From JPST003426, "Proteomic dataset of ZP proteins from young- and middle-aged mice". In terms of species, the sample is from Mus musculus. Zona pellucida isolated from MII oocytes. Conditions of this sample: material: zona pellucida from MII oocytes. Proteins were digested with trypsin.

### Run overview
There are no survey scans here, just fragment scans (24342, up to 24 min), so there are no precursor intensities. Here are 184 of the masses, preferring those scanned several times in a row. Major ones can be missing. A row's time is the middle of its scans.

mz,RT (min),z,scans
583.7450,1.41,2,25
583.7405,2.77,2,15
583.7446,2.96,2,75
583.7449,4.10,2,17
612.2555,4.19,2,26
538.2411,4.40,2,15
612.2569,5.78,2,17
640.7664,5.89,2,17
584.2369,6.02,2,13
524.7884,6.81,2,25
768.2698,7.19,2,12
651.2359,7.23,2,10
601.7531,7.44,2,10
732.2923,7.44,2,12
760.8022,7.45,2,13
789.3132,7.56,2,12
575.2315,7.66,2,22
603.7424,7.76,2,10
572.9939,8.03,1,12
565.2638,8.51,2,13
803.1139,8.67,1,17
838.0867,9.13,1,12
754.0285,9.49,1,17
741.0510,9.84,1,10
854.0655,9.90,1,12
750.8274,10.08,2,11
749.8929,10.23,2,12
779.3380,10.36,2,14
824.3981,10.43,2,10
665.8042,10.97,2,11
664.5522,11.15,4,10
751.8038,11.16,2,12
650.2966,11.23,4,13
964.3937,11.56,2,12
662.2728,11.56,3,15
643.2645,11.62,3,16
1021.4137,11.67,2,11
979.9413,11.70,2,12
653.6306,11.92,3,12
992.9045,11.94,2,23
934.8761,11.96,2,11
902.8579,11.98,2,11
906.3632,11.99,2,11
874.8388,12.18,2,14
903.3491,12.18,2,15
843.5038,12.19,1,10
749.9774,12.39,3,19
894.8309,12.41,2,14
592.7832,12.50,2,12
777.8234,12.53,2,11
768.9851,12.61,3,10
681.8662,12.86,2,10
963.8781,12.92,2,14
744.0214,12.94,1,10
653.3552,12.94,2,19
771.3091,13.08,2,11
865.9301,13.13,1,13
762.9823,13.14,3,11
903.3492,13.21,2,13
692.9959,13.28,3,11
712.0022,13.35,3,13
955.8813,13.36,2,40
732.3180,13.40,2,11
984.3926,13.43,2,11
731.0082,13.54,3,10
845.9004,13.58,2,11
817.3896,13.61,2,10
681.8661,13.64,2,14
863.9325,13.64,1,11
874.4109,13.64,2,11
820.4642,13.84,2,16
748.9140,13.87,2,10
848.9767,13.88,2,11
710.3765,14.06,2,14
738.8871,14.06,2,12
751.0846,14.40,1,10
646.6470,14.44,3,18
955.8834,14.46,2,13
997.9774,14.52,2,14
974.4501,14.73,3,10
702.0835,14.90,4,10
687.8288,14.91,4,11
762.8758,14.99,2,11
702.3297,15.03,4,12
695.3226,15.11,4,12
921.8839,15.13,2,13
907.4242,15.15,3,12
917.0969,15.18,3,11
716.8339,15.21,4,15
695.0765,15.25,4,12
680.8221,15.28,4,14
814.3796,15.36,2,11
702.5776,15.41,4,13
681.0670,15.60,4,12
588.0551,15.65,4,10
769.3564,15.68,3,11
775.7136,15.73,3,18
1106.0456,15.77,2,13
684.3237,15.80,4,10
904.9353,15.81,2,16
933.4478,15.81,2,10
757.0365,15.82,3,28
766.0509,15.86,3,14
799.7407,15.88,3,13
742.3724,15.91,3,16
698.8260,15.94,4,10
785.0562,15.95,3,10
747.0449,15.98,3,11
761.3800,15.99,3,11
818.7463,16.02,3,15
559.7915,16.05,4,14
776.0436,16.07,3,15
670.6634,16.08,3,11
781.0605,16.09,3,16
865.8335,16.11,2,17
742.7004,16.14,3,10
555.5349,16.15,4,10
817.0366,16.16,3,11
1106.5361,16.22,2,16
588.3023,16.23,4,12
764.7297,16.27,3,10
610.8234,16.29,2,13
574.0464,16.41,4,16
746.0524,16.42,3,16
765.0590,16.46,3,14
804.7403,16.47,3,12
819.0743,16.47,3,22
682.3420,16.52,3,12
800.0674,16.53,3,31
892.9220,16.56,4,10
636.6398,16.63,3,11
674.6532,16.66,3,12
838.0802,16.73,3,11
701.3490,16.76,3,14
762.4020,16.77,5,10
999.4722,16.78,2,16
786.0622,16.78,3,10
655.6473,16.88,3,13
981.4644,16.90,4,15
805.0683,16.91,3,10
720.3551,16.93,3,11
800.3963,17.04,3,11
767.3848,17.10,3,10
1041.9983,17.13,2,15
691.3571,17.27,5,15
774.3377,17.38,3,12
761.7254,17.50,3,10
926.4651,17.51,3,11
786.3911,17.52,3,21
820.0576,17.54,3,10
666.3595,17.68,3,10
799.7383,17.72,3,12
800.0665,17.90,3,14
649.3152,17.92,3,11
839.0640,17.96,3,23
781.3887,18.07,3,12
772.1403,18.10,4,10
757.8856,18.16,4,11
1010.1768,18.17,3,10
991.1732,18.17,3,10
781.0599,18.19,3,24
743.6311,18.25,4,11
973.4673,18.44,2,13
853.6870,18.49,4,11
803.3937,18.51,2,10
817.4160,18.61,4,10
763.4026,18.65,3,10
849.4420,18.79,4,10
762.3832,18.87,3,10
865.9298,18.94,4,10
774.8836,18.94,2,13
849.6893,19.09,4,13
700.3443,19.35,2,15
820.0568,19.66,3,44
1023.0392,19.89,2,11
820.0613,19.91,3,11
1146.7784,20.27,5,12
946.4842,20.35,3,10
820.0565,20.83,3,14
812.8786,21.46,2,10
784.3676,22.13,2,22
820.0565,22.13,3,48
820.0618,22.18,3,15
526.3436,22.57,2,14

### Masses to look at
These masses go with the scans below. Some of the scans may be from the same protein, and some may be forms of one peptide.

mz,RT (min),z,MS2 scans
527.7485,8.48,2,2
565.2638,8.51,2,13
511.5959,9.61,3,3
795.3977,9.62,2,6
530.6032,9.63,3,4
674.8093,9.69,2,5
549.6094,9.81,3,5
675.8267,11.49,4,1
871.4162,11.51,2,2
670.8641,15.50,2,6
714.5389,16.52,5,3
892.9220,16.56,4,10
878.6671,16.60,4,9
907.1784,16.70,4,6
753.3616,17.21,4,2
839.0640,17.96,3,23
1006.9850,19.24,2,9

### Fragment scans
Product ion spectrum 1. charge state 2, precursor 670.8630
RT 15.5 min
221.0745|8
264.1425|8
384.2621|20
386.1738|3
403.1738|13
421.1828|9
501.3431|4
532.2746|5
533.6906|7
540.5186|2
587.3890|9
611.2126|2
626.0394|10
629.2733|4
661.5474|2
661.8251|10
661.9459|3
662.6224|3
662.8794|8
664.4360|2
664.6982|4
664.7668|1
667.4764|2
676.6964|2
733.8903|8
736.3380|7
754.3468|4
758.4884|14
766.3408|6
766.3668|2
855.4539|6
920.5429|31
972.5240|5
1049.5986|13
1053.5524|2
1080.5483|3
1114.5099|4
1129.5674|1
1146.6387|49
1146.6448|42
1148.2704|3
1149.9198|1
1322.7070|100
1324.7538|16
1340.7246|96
Interpreted peaks: 587.3890 y5; 920.5429 y8; 1049.5986 y9; 1146.6448 y10; 421.1828 b3; 754.3468 b6; 1053.5524 b9; 384.2621 y3-NH3; 403.1738 b3-H2O; 736.3380 b6-H2O; 264.1425 a2; 1340.7246 parent
Candidate sequences:
- [Carbamidomethyl]-HPEYAVSVLLR | 55%
- H[Carbamidomethyl]PEYAVSVLLR | 35%
Source protein: Albumin (ALB, P02769, Bos taurus), a common contaminant

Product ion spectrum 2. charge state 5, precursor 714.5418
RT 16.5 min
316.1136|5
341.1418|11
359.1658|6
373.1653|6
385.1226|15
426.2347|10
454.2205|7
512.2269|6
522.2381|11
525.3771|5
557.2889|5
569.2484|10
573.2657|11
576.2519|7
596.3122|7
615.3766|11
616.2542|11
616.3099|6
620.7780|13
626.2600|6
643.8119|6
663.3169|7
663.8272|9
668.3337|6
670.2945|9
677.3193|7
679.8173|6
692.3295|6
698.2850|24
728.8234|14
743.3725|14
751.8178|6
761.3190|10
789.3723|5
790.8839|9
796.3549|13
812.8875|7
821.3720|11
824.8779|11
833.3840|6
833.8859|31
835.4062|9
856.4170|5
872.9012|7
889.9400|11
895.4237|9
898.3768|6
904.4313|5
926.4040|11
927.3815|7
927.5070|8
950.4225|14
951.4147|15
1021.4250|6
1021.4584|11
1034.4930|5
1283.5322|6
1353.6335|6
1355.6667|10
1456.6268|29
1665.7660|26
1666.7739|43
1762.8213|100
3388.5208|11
Interpreted peaks: 821.3720 y6; 950.4225 y7; 1021.4584 y8; 1283.5322 y10; 1665.7660 y14; 833.3840 y14++; 1762.8213 y15; 385.1226 b3; 569.2484 b5; 698.2850 b6; 926.4040 b8; 620.7780 b11++; 1353.6335 b12; 677.3193 b12++; 824.8779 y14-NH3++; 872.9012 y15-H2O++; 576.2519 b10-H2O++; 895.4237 b16-NH3++; 670.2945 a6; 316.1136 int. AED; 341.1418 int. PEN; 373.1653 int. EKD; 1666.7739 y14 isotope
Candidate sequences:
- SHC[Carbamidomethyl]IAEVEKDAIPENLPPLTADFAEDK[Carbamidomethyl]DVC[Carbamidomethyl]K | 15%
- SHC[Carbamidomethyl]IAEVEKDAIPENLPPLTADFAED[Carbamidomethyl]KDVC[Carbamidomethyl]K | 10%
- SHC[Carbamidomethyl]IAEVEKDAIPENLPPLTADFAEDKD[Carbamidomethyl]VC[Carbamidomethyl]K | 10%
Source protein: Albumin (ALB, P02769, Bos taurus), a common contaminant, if the peptide is right

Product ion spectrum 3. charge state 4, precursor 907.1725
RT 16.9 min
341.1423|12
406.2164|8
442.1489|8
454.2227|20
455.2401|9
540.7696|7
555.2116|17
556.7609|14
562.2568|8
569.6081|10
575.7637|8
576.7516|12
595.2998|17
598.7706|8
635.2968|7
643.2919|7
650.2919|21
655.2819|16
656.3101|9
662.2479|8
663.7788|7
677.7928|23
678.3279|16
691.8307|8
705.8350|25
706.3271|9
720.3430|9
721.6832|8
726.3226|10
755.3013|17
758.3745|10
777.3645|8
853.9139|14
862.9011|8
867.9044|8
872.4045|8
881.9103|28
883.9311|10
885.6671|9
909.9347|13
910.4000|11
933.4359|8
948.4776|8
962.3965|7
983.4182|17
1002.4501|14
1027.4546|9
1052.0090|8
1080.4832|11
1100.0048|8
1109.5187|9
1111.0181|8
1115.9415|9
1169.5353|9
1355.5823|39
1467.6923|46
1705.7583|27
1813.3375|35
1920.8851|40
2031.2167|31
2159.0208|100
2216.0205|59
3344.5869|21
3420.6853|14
Interpreted peaks: nothing assigned
Candidate sequences: not identified

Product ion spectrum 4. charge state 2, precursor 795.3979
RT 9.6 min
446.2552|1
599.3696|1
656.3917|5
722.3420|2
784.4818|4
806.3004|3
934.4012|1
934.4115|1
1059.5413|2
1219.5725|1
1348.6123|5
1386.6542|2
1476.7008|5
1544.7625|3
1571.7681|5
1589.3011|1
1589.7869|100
Interpreted peaks: 446.2552 y3; 656.3917 y5; 784.4818 y6; 1059.5413 y8; 1219.5725 y9; 1348.6123 y10; 1476.7008 y11; 806.3004 b6; 934.4115 b7; 722.3420 b11++; 1589.7869 parent
Candidate sequences:
- LKEC[Carbamidomethyl]C[Carbamidomethyl]DKPLLE[Carbamidomethyl]K | 65%
- LKEC[Carbamidomethyl]C[Carbamidomethyl]DKPLLEK[Carbamidomethyl] | 5%
Source protein: Albumin (ALB, P02769, Bos taurus), a common contaminant, if the peptide is right

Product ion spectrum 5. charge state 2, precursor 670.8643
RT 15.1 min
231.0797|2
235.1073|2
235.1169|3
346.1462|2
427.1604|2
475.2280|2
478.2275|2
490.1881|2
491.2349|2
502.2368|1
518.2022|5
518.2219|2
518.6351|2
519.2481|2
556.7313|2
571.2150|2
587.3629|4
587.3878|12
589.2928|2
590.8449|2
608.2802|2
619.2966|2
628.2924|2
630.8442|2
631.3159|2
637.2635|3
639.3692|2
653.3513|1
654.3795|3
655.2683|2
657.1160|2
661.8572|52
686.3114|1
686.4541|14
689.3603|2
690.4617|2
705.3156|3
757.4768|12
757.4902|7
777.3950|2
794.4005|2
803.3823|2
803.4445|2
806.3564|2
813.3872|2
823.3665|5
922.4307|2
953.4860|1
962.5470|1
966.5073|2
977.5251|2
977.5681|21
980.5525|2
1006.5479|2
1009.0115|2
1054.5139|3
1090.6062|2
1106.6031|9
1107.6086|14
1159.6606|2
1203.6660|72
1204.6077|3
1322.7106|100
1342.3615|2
Interpreted peaks: nothing assigned
Candidate sequences: not identified

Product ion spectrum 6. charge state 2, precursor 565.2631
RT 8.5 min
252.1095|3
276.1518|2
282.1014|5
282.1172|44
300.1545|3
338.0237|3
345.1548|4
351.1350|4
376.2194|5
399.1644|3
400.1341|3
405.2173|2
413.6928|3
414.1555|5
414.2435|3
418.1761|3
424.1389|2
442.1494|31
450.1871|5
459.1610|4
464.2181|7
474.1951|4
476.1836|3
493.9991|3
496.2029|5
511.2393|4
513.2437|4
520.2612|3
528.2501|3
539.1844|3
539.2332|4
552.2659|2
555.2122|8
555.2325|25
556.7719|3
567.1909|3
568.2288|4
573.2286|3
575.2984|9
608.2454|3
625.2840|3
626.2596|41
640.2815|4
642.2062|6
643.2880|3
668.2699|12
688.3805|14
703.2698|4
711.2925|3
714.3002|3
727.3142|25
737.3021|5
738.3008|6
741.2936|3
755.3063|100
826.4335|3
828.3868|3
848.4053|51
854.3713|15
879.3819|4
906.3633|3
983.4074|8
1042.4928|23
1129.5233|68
Interpreted peaks: 276.1518 y2; 575.2984 y5; 688.3805 y6; 848.4053 y7; 1042.4928 y8; 282.1172 b2; 442.1494 b3; 555.2325 b4; 626.2596 b5; 755.3063 b6; 854.3713 b7; 983.4074 b8; 513.2437 y8-NH3++; 424.1389 b3-H2O; 608.2454 b5-H2O; 737.3021 b6-H2O; 414.1555 a3; 727.3142 a6; 1129.5233 parent; 300.1545 int. AEV; 345.1548 int. C[Carbamidomethyl]IA; 474.1951 int. C[Carbamidomethyl]IAE; 539.2332 int. H[Carbamidomethyl]C[Carbamidomethyl]IA
Candidate sequences:
- SH[Carbamidomethyl]C[Carbamidomethyl]IAEVEK | 80%
- [Carbamidomethyl]-SHC[Carbamidomethyl]IAEVEK | 10%
Source protein: Albumin (ALB, P02769, Bos taurus), a common contaminant

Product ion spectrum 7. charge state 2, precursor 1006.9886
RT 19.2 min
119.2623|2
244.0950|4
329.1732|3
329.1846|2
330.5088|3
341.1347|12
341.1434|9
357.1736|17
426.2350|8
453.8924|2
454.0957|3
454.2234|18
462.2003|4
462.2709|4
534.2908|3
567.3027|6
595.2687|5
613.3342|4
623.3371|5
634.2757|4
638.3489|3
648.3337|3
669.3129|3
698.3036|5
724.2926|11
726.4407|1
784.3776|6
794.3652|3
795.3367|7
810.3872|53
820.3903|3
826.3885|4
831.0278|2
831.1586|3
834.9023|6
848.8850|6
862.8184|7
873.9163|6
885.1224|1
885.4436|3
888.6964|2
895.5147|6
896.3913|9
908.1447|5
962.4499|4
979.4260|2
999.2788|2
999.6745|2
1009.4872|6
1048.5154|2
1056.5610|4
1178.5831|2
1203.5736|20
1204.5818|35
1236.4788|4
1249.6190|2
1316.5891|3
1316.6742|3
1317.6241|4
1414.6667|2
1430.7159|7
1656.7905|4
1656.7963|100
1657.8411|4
Interpreted peaks: 795.3367 y7; 896.3913 y8; 1009.4872 y9; 1203.5736 y11; 1316.6742 y12; 1430.7159 y13; 1656.7963 y15; 885.4436 y16++; 244.0950 b2; 357.1736 b3; 454.2234 b4; 810.3872 b7; 820.3903 y15-NH3++; 329.1846 a3; 341.1434 int. PEN; 648.3337 int. PENLPP
Candidate sequences:
- [Carbamidomethyl]-DAIPENLPPLTADFAEDK | 70%
Source protein: Albumin (ALB, P02769, Bos taurus), a common contaminant, if the peptide is right

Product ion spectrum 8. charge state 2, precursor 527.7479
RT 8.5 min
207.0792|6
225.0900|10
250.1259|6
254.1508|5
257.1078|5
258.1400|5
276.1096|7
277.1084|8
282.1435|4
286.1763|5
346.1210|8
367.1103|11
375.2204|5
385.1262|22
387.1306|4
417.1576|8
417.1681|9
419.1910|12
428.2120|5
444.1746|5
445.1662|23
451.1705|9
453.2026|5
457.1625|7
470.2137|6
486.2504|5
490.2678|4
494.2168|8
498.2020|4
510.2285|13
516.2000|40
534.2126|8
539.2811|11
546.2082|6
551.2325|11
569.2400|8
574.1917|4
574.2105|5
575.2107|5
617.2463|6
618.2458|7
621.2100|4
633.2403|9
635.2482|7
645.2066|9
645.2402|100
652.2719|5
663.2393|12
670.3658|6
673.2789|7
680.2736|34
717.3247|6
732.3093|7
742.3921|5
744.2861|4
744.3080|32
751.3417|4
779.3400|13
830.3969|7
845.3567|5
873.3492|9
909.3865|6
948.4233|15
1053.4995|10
Interpreted peaks: 375.2204 y3; 486.2504 y4; 670.3658 y6; 830.3969 y7; 385.1262 b3; 498.2020 b4; 569.2400 b5; 680.2736 b6; 779.3400 b7; 258.1400 y2-H2O; 539.2811 y5-H2O; 367.1103 b3-H2O; 551.2325 b5-H2O; 470.2137 a4; 751.3417 a7
Candidate sequences:
- SHC[Carbamidomethyl]IAE[Dehydrated]VEK | 90%
Source protein: Albumin (ALB, P02769, Bos taurus), a common contaminant

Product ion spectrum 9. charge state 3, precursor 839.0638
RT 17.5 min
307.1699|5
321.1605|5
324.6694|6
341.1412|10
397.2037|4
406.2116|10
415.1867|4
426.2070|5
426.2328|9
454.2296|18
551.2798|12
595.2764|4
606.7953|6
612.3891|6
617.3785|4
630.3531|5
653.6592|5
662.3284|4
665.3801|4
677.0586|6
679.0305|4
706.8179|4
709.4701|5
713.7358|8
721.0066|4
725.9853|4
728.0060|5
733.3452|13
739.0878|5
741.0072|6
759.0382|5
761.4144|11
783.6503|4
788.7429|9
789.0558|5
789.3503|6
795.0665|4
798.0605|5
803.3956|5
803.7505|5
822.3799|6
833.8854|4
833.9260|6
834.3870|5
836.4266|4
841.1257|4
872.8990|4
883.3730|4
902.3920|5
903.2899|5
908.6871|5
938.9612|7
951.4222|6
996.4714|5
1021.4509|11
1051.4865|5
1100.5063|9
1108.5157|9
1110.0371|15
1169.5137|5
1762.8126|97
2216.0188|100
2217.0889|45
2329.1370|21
Interpreted peaks: 406.2116 y3; 1021.4509 y8; 1762.8126 y15; 2216.0188 y19; 1108.5157 y19++; 2329.1370 y20; 397.2037 b4; 872.8990 y15-H2O++; 1051.4865 y18-NH3++; 341.1412 int. PEN; 551.2798 int. PENLP
Candidate sequences:
- DAIPENLPPLTADFAE[Carbamidomethyl]DKDVC[Carbamidomethyl]K | 10%
- DAIPENLPPLTADFAEDK[Carbamidomethyl]DVC[Carbamidomethyl]K | 10%
- DAIPENLPPLTADFAED[Carbamidomethyl]KDVC[Carbamidomethyl]K | 10%
- DAIPENLPPLTADFAEDKD[Carbamidomethyl]VC[Carbamidomethyl]K | 10%
Source protein: Albumin (ALB, P02769, Bos taurus), a common contaminant, if the peptide is right

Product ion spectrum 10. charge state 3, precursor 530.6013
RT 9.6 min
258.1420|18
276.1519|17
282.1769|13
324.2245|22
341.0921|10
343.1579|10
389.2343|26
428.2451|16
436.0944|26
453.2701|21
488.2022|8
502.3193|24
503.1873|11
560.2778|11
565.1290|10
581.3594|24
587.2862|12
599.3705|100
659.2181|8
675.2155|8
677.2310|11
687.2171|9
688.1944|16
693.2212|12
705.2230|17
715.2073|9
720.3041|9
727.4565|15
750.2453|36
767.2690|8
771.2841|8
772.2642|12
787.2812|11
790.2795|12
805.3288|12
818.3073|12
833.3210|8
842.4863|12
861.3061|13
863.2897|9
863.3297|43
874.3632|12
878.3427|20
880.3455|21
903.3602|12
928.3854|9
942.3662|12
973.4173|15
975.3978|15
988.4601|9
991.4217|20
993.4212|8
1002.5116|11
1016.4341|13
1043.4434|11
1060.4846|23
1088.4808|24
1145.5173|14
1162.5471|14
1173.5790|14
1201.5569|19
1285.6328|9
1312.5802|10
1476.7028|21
Interpreted peaks: 276.1519 y2; 389.2343 y3; 502.3193 y4; 599.3705 y5; 727.4565 y6; 842.4863 y7; 1002.5116 y8; 1162.5471 y9; 428.2451 b3; 863.3297 b6; 991.4217 b7; 1088.4808 b8; 1201.5569 b9; 258.1420 y2-H2O; 581.3594 y5-H2O; 1145.5173 y9-NH3; 282.1769 b2-NH3; 973.4173 b7-H2O; 1060.4846 a8; 324.2245 int. PLL; 565.1290 int. EC[Carbamidomethyl]C[Carbamidomethyl]D
Candidate sequences:
- [Carbamidomethyl]-LKEC[Carbamidomethyl]C[Carbamidomethyl]DKPLLEK | 65%
- LK[Carbamidomethyl]EC[Carbamidomethyl]C[Carbamidomethyl]DKPLLEK | 10%
Source protein: Albumin (ALB, P02769, Bos taurus), a common contaminant, if the peptide is right

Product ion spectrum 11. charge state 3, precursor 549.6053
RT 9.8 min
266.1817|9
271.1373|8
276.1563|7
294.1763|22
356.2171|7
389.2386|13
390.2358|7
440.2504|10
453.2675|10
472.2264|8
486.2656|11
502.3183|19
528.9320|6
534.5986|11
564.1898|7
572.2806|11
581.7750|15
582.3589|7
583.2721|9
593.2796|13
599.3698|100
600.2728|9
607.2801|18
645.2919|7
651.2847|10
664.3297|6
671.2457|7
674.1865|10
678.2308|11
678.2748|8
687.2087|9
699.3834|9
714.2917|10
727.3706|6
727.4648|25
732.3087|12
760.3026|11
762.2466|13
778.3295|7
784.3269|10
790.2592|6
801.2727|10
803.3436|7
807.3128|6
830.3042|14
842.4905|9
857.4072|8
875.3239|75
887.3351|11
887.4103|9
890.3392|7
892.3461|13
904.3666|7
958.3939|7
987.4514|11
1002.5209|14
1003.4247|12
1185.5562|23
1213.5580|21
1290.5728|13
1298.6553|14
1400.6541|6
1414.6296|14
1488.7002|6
Interpreted peaks: 276.1563 y2; 389.2386 y3; 502.3183 y4; 599.3698 y5; 727.4648 y6; 842.4905 y7; 1002.5209 y8; 581.7750 y9++; 356.2171 b2; 645.2919 b4; 582.3589 y5-NH3; 453.2675 int. PLLE; 564.1898 int. C[Carbamidomethyl]C[Carbamidomethyl]DK
Candidate sequences:
- LK[Glutaryl]EC[Carbamidomethyl]C[Carbamidomethyl]DKPLLEK | 90%
Source protein: Albumin (ALB, P02769, Bos taurus), a common contaminant

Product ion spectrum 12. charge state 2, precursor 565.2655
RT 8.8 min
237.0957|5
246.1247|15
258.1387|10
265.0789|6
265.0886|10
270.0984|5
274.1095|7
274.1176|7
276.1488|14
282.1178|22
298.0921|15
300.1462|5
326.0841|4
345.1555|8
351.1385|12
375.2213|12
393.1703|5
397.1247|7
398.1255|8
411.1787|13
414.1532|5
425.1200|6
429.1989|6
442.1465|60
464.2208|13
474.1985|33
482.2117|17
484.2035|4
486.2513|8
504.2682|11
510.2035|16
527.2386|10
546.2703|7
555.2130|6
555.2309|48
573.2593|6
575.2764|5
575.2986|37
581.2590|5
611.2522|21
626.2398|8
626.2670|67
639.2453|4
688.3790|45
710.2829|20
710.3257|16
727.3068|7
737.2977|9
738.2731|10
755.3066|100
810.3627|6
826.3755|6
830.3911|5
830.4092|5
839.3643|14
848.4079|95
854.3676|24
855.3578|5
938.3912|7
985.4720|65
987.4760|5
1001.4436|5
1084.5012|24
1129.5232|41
Relative to scan 8, the neutral mass is about 75.04 Da heavier. Shared peaks include scan 8's y3. Shifted by that mass: that scan's b6 to 755.3066, b7 to 854.3676.
Interpreted peaks: 276.1488 y2; 375.2213 y3; 504.2682 y4; 575.2986 y5; 688.3790 y6; 848.4079 y7; 985.4720 y8; 282.1178 b2; 442.1465 b3; 555.2309 b4; 626.2670 b5; 755.3066 b6; 854.3676 b7; 258.1387 y2-H2O; 486.2513 y4-H2O; 830.4092 y7-H2O; 737.2977 b6-H2O; 414.1532 a3; 527.2386 a4; 826.3755 a7; 1129.5232 parent; 246.1247 int. C[Carbamidomethyl]I-CO; 270.0984 int. HC[Carbamidomethyl]-CO; 274.1176 int. C[Carbamidomethyl]I; 298.0921 int. HC[Carbamidomethyl]; 345.1555 int. C[Carbamidomethyl]IA; 411.1787 int. HC[Carbamidomethyl]I; 474.1985 int. C[Carbamidomethyl]IAE; 482.2117 int. HC[Carbamidomethyl]IA
Candidate sequences:
- [Carbamidomethyl]-SHC[Carbamidomethyl]IAEVEK | 85%
- SH[Carbamidomethyl]C[Carbamidomethyl]IAEVEK | 5%
Source protein: Albumin (ALB, P02769, Bos taurus), a common contaminant

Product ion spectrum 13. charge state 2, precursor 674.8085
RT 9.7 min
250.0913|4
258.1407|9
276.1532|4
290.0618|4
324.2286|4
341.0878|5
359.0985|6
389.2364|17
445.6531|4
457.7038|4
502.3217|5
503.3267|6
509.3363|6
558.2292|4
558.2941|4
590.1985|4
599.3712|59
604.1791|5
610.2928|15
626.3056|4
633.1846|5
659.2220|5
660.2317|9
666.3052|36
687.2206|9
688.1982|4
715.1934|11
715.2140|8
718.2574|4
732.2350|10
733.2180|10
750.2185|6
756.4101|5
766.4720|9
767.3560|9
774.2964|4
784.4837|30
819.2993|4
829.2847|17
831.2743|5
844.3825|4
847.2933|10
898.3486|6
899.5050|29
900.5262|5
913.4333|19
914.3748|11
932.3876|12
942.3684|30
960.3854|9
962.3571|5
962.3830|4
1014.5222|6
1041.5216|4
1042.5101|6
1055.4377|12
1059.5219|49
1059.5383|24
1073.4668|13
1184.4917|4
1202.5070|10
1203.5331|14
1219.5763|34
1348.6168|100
Against scan 11, this peptide measures about 298.19 Da lighter. Shared peaks include scan 11's y2, y3, y4 and y5.
Interpreted peaks: 276.1532 y2; 389.2364 y3; 502.3217 y4; 599.3712 y5; 784.4837 y6; 899.5050 y7; 1059.5383 y8; 1219.5763 y9; 610.2928 y9++; 847.2933 b6; 960.3854 b7; 1073.4668 b8; 1202.5070 b9; 258.1407 y2-H2O; 766.4720 y6-H2O; 1041.5216 y8-H2O; 1042.5101 y8-NH3; 732.2350 b5-H2O; 733.2180 b5-NH3; 829.2847 b6-H2O; 942.3684 b7-H2O; 1055.4377 b8-H2O; 1184.4917 b9-H2O; 932.3876 a7; 666.3052 parent-NH3++; 1348.6168 parent; 558.2292 int. C[Carbamidomethyl]DK[Carbamidomethyl]P
Candidate sequences:
- EC[Carbamidomethyl]C[Carbamidomethyl]DK[Carbamidomethyl]PLLEK | 75%
Source protein: Albumin (ALB, P02769, Bos taurus), a common contaminant, if the peptide is right

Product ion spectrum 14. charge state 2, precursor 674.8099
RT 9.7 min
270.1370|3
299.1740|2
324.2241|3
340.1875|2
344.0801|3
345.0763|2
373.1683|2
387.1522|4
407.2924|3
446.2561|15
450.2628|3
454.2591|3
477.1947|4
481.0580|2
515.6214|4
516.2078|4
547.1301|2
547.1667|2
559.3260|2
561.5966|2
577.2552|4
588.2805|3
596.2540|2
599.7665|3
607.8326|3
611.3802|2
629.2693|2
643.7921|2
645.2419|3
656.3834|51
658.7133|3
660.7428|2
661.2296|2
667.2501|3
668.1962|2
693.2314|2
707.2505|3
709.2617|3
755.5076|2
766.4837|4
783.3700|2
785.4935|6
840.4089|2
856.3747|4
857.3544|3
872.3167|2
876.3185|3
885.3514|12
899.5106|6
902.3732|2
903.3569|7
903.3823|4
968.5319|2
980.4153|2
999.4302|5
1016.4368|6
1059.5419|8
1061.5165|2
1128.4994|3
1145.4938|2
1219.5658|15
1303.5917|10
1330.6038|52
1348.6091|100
Interpreted peaks: 446.2561 y3; 656.3834 y5; 899.5106 y7; 450.2628 y7++; 1059.5419 y8; 1219.5658 y9; 693.2314 b5; 903.3823 b7; 1016.4368 b8; 766.4837 y6-H2O; 547.1301 b4-H2O; 885.3514 b7-H2O; 999.4302 b8-NH3; 1348.6091 parent
Candidate sequences:
- EC[Carbamidomethyl]C[Carbamidomethyl]DKPLLE[Carbamidomethyl]K | 60%
- EC[Carbamidomethyl]C[Carbamidomethyl]DKPLLEK[Carbamidomethyl] | 15%
Source protein: Albumin (ALB, P02769, Bos taurus), a common contaminant, if the peptide is right

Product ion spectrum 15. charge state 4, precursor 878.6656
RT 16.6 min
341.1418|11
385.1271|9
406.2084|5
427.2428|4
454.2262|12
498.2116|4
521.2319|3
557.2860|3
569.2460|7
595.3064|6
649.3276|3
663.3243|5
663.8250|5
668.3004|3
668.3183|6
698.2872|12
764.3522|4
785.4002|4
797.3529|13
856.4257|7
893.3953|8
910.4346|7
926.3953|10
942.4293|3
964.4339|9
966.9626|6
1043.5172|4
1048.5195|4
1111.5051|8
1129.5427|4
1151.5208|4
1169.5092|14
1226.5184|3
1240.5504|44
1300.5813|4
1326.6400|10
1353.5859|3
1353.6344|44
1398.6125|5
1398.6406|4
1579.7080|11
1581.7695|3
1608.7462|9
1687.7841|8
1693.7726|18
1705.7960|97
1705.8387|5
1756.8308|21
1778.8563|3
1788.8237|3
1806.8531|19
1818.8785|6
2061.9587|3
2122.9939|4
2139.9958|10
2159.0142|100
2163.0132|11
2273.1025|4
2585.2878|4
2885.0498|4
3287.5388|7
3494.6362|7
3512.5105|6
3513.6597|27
Relative to scan 8, the neutral mass is about 2457.15 Da heavier. Shared peaks include that scan's b3, b4 and b5. Moved by the same mass: that scan's y7 to 3287.5388 (y29 here).
Interpreted peaks: 406.2084 y3; 521.2319 y4; 649.3276 y5; 764.3522 y6; 893.3953 y7; 964.4339 y8; 1111.5051 y9; 1226.5184 y10; 1398.6125 y12; 1608.7462 y14; 1705.7960 y15; 1818.8785 y16; 966.9626 y17++; 2061.9587 y18; 2159.0142 y19; 3287.5388 y29; 385.1271 b3; 498.2116 b4; 569.2460 b5; 698.2872 b6; 797.3529 b7; 926.3953 b8; 1169.5092 b10; 1240.5504 b11; 1353.6344 b12; 1693.7726 b15; 1806.8531 b16; 1687.7841 y15-H2O; 668.3183 b12-H2O++; 1048.5195 b19-H2O++; 1778.8563 a16; 341.1418 int. PEN; 454.2262 int. IPEN; 595.3064 int. PPLTAD
Candidate sequences:
- SHC[Carbamidomethyl]IAEVEKDAIPENLPPLTADFAEDKDVC[Carbamidomethyl]K | 99%
Source protein: Albumin (ALB, P02769, Bos taurus), a common contaminant

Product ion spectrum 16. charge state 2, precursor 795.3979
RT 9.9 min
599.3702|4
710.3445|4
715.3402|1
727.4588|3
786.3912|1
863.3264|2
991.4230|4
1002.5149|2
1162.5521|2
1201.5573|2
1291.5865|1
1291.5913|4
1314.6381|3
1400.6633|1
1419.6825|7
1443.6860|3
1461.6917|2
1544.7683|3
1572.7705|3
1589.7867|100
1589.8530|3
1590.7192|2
Compared with scan 11, the neutral mass is about 57.01 Da lighter. Shared peaks include scan 11's y5, y6 and y8.
Interpreted peaks: 599.3702 y5; 727.4588 y6; 1002.5149 y8; 1162.5521 y9; 1291.5913 y10; 1419.6825 y11; 710.3445 y11++; 863.3264 b6; 991.4230 b7; 1201.5573 b9; 1314.6381 b10; 1443.6860 b11; 786.3912 parent-H2O++; 1589.7867 parent
Candidate sequences:
- [Carbamidomethyl]-LKEC[Carbamidomethyl]C[Carbamidomethyl]DKPLLEK | 85%
Source protein: Albumin (ALB, P02769, Bos taurus), a common contaminant

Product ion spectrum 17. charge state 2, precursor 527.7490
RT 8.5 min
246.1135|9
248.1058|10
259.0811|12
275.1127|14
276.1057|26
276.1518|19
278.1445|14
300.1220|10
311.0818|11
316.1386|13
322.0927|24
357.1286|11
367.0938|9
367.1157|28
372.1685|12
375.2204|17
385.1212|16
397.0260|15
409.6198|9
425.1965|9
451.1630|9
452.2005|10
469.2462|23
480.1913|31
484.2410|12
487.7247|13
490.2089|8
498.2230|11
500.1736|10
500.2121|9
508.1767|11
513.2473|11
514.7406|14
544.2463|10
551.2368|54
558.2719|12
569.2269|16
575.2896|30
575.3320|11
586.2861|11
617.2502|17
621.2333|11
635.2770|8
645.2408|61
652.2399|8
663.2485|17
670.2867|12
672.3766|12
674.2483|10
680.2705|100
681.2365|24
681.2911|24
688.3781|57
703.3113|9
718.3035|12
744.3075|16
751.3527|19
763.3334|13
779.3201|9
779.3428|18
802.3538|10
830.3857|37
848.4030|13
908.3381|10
Same precursor as scan 8 and at about the same time. A modification may sit on another residue here, which would move the fragments between the two sites. The peaks in common include that scan's b6, b7 and y3.
Interpreted peaks: 276.1518 y2; 375.2204 y3; 575.2896 y5; 688.3781 y6; 848.4030 y7; 367.1157 b3; 480.1913 b4; 551.2368 b5; 680.2705 b6; 779.3428 b7; 558.2719 y5-NH3; 830.3857 y7-H2O; 484.2410 y8-H2O++; 452.2005 a4
Candidate sequences:
- S[Dehydrated]HC[Carbamidomethyl]IAEVEK | 85%
Source protein: Albumin (ALB, P02769, Bos taurus), a common contaminant

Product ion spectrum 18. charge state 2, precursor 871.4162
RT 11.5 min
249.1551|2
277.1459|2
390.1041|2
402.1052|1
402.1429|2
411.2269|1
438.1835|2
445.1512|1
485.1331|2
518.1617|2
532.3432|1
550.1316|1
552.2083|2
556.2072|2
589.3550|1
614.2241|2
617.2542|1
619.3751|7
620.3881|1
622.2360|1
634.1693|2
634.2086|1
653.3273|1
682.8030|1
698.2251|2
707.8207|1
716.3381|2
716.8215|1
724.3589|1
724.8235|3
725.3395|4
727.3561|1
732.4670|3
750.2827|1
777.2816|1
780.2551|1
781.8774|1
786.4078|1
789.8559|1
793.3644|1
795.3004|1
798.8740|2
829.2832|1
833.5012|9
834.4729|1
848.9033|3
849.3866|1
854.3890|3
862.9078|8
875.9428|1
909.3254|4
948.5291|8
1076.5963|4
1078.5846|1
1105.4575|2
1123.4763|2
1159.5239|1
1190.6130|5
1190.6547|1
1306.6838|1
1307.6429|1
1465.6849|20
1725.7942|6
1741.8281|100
Interpreted peaks: 532.3432 y4; 619.3751 y5; 732.4670 y6; 833.5012 y7; 948.5291 y8; 1076.5963 y9; 1190.6547 y10; 653.3273 y11++; 1465.6849 y12; 552.2083 b4; 909.3254 b7; 1123.4763 b9; 724.3589 y12-H2O++; 724.8235 y12-NH3++; 777.2816 b6-NH3; 1105.4575 b9-H2O; 789.8559 b13-NH3++; 249.1551 a2; 862.9078 parent-NH3++; 1741.8281 parent; 390.1041 int. C[Carbamidomethyl]DN; 518.1617 int. C[Carbamidomethyl]DNQ
Candidate sequences:
- YIC[Carbamidomethyl]DNQDTISSK[Carbamidomethyl]LK | 65%
- YIC[Carbamidomethyl]DNQDTISSKLK[Carbamidomethyl] | 5%
Source protein: Albumin (ALB, P02769, Bos taurus), a common contaminant, if the peptide is right

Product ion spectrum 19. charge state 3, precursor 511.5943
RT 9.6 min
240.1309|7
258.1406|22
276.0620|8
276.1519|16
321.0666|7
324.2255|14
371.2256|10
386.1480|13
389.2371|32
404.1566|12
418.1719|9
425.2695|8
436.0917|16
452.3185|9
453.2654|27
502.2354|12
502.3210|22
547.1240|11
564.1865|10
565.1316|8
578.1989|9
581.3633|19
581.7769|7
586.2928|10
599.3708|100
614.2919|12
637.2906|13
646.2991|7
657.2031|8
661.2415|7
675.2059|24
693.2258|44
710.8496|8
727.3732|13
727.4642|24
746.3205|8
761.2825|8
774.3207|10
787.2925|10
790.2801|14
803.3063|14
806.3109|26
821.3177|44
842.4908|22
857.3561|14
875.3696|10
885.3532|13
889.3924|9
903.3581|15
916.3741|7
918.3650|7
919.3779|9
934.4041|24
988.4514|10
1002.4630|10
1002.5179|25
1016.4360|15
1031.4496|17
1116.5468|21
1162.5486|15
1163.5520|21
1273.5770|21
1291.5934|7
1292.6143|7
Relative to scan 16, the neutral mass is about 57.02 Da lighter. Shared peaks include scan 16's y5, y6, y8, y9 and y10. Shifted by that mass: scan 16's b6 to 806.3109, b7 to 934.4041.
Interpreted peaks: 276.1519 y2; 389.2371 y3; 502.3210 y4; 599.3708 y5; 727.4642 y6; 842.4908 y7; 1002.5179 y8; 1162.5486 y9; 581.7769 y9++; 1291.5934 y10; 646.2991 y10++; 371.2256 b3; 806.3109 b6; 934.4041 b7; 1031.4496 b8; 258.1406 y2-H2O; 581.3633 y5-H2O; 1273.5770 y10-H2O; 637.2906 y10-H2O++; 276.0620 int. C[Carbamidomethyl]D; 321.0666 int. C[Carbamidomethyl]C[Carbamidomethyl]; 324.2255 int. PLL; 404.1566 int. C[Carbamidomethyl]DK; 418.1719 int. KEC[Carbamidomethyl]; 436.0917 int. C[Carbamidomethyl]C[Carbamidomethyl]D; 452.3185 int. KPLL; 453.2654 int. PLLE; 564.1865 int. C[Carbamidomethyl]C[Carbamidomethyl]DK; 565.1316 int. EC[Carbamidomethyl]C[Carbamidomethyl]D; 578.1989 int. KEC[Carbamidomethyl]C[Carbamidomethyl]; 1163.5520 y9 isotope
Candidate sequences:
- LKEC[Carbamidomethyl]C[Carbamidomethyl]DKPLLEK | 99%
Source protein: Albumin (ALB, P02769, Bos taurus), a common contaminant

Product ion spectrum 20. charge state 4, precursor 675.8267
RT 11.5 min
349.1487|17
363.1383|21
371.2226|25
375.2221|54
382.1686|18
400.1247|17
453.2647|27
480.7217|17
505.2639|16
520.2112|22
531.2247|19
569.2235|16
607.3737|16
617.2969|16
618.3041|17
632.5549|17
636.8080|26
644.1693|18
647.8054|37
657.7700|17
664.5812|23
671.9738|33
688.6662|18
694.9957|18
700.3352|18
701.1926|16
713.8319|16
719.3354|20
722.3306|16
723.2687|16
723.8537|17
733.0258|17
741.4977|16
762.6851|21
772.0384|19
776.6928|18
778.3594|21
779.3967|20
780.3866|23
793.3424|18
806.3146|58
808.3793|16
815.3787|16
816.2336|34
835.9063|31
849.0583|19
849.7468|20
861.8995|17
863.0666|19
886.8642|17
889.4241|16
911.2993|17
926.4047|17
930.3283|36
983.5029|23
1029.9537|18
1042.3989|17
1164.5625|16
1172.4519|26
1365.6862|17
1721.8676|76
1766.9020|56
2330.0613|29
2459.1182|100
Interpreted peaks: nothing assigned
Candidate sequences: none found

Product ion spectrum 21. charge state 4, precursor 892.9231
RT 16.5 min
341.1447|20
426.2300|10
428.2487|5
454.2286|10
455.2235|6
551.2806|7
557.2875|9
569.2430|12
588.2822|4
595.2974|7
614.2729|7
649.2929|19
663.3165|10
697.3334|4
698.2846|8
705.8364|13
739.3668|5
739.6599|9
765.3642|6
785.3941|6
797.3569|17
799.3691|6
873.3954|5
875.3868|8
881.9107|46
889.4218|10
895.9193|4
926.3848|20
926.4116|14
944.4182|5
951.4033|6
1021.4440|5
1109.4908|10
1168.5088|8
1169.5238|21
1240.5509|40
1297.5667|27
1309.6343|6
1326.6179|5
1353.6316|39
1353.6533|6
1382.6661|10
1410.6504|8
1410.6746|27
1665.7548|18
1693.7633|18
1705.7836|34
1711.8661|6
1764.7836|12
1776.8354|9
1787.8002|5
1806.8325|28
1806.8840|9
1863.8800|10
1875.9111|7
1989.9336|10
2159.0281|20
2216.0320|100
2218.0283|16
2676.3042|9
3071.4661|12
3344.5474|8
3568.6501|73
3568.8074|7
Interpreted peaks: 1021.4440 y8; 1168.5088 y9; 1665.7548 y14; 881.9107 y15++; 588.2822 y15+++; 1875.9111 y16; 1989.9336 y17; 2216.0320 y19; 739.3668 y19+++; 3071.4661 y27; 3344.5474 y29; 569.2430 b5; 698.2846 b6; 797.3569 b7; 926.4116 b8; 1169.5238 b10; 1240.5509 b11; 1353.6533 b12; 1693.7633 b15; 1806.8840 b16; 873.3954 y15-NH3++; 3568.6501 parent; 341.1447 int. PEN; 428.2487 int. KDAI; 454.2286 int. IPEN; 551.2806 int. PENLP
Candidate sequences:
- SHC[Carbamidomethyl]IAEVEKDAIPENLPPLTADFAE[Carbamidomethyl]DKDVC[Carbamidomethyl]K | 15%
- SHC[Carbamidomethyl]IAEVEKDAIPENLPPLTADFAEDK[Carbamidomethyl]DVC[Carbamidomethyl]K | 15%
- SHC[Carbamidomethyl]IAEVEKDAIPENLPPLTADFAED[Carbamidomethyl]KDVC[Carbamidomethyl]K | 15%
- SHC[Carbamidomethyl]IAEVEKDAIPENLPPLTADFAEDKD[Carbamidomethyl]VC[Carbamidomethyl]K | 15%
Source protein: Albumin (ALB, P02769, Bos taurus), a common contaminant, if the peptide is right

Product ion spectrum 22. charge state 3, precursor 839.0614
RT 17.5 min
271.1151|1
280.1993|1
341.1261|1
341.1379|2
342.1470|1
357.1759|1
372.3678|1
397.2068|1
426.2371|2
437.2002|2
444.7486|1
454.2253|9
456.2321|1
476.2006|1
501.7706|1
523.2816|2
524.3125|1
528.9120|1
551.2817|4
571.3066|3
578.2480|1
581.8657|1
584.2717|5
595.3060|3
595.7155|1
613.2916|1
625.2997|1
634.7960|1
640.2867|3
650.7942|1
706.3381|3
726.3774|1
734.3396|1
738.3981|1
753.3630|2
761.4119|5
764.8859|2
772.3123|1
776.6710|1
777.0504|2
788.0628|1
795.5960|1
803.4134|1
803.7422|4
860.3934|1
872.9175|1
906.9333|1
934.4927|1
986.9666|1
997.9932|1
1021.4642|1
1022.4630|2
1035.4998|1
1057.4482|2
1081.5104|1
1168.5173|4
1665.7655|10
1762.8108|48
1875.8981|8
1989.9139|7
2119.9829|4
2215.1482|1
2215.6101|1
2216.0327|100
Interpreted peaks: 578.2480 y4; 1168.5173 y9; 1665.7655 y14; 1762.8108 y15; 1875.8981 y16; 2216.0327 y19; 397.2068 b4; 640.2867 b6; 753.3630 b7; 986.9666 y17-NH3++; 357.1759 int. ENL; 454.2253 int. IPEN; 595.3060 int. PPLTAD
Candidate sequences:
- DAIPENLPPLTADFAEDKD[Carbamidomethyl]VC[Carbamidomethyl]K | 25%
- DAIPENLPPLTADFAEDK[Carbamidomethyl]DVC[Carbamidomethyl]K | 5%
Source protein: Albumin (ALB, P02769, Bos taurus), a common contaminant, if the peptide is right

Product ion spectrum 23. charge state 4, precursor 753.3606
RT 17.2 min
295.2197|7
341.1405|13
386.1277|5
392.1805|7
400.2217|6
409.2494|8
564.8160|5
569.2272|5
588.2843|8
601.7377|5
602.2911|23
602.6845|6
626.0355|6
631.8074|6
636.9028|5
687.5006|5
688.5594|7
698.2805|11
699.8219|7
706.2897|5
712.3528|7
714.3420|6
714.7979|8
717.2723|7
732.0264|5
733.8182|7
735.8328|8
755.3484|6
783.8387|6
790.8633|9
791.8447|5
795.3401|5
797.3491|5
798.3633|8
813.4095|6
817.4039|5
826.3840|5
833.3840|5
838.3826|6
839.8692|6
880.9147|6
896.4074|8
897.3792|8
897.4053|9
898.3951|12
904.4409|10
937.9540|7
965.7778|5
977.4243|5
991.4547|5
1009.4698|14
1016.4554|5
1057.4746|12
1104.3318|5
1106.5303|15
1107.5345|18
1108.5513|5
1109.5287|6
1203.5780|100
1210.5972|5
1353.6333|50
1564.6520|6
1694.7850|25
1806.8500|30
Interpreted peaks: 795.3401 y7; 896.4074 y8; 1009.4698 y9; 1106.5303 y10; 1203.5780 y11; 602.2911 y11++; 698.2805 b6; 797.3491 b7; 1353.6333 b12; 1806.8500 b16; 706.2897 y6-H2O; 991.4547 y9-H2O; 838.3826 b15-H2O++; 341.1405 int. PEN; 897.4053 y8 isotope; 1107.5345 y10 isotope
Candidate sequences:
- SHC[Carbamidomethyl]IAEVEKDAIPENLPPLTADFAEDK as its M+1 isotope | 70%
- SHC[Carbamidomethyl]IAEVEKDAIPEN[Deamidated]LPPLTADFAEDK | 20%
Source protein: Albumin (ALB, P02769, Bos taurus), a common contaminant

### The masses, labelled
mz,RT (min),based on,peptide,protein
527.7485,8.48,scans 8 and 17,SHC[Carbamidomethyl]IAE[Dehydrated]VEK,"ALB of Bos taurus, a contaminant"
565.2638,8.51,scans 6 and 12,[Carbamidomethyl]-SHC[Carbamidomethyl]IAEVEK (site uncertain),"ALB of Bos taurus, a contaminant"
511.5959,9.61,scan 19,LKEC[Carbamidomethyl]C[Carbamidomethyl]DKPLLEK,"ALB of Bos taurus, a contaminant"
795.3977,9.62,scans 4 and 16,[Carbamidomethyl]-LKEC[Carbamidomethyl]C[Carbamidomethyl]DKPLLEK,"ALB of Bos taurus, a contaminant"
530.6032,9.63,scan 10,[Carbamidomethyl]-LKEC[Carbamidomethyl]C[Carbamidomethyl]DKPLLEK (uncertain),"ALB of Bos taurus, a contaminant, if the peptide is right"
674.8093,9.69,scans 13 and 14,EC[Carbamidomethyl]C[Carbamidomethyl]DK[Carbamidomethyl]PLLEK (uncertain),"ALB of Bos taurus, a contaminant, if the peptide is right"
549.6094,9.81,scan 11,LK[Glutaryl]EC[Carbamidomethyl]C[Carbamidomethyl]DKPLLEK,"ALB of Bos taurus, a contaminant"
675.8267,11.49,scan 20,unknown,-
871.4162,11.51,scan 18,YIC[Carbamidomethyl]DNQDTISSK[Carbamidomethyl]LK (uncertain),"ALB of Bos taurus, a contaminant, if the peptide is right"
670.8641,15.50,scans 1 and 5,[Carbamidomethyl]-HPEYAVSVLLR (site uncertain),"ALB of Bos taurus, a contaminant"
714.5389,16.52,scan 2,SHC[Carbamidomethyl]IAEVEKDAIPENLPPLTADFAEDK[Carbamidomethyl]DVC[Carbamidomethyl]K (only a guess),"ALB of Bos taurus, a contaminant, if the peptide is right"
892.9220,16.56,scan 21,SHC[Carbamidomethyl]IAEVEKDAIPENLPPLTADFAE[Carbamidomethyl]DKDVC[Carbamidomethyl]K (only a guess),"ALB of Bos taurus, a contaminant, if the peptide is right"
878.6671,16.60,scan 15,SHC[Carbamidomethyl]IAEVEKDAIPENLPPLTADFAEDKDVC[Carbamidomethyl]K,"ALB of Bos taurus, a contaminant"
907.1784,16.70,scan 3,unknown,-
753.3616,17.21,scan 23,SHC[Carbamidomethyl]IAEVEKDAIPENLPPLTADFAEDK as its M+1 isotope (uncertain),"ALB of Bos taurus, a contaminant"
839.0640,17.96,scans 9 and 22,DAIPENLPPLTADFAEDKD[Carbamidomethyl]VC[Carbamidomethyl]K (only a guess),"ALB of Bos taurus, a contaminant, if the peptide is right"
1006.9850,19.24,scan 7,[Carbamidomethyl]-DAIPENLPPLTADFAEDK (uncertain),"ALB of Bos taurus, a contaminant, if the peptide is right"

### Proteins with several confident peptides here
- Scans 1, 6, 8, 11, 12, 15, 16, 17, 19 and 23: 5 peptides of Albumin (ALB, P02769, Bos taurus), a common contaminant. These scans cover residues 298-340 and 361-371 of its 607 residues. Scans 2, 4, 7, 9, 10, 13, 14, 18, 21 and 22 may belong here too.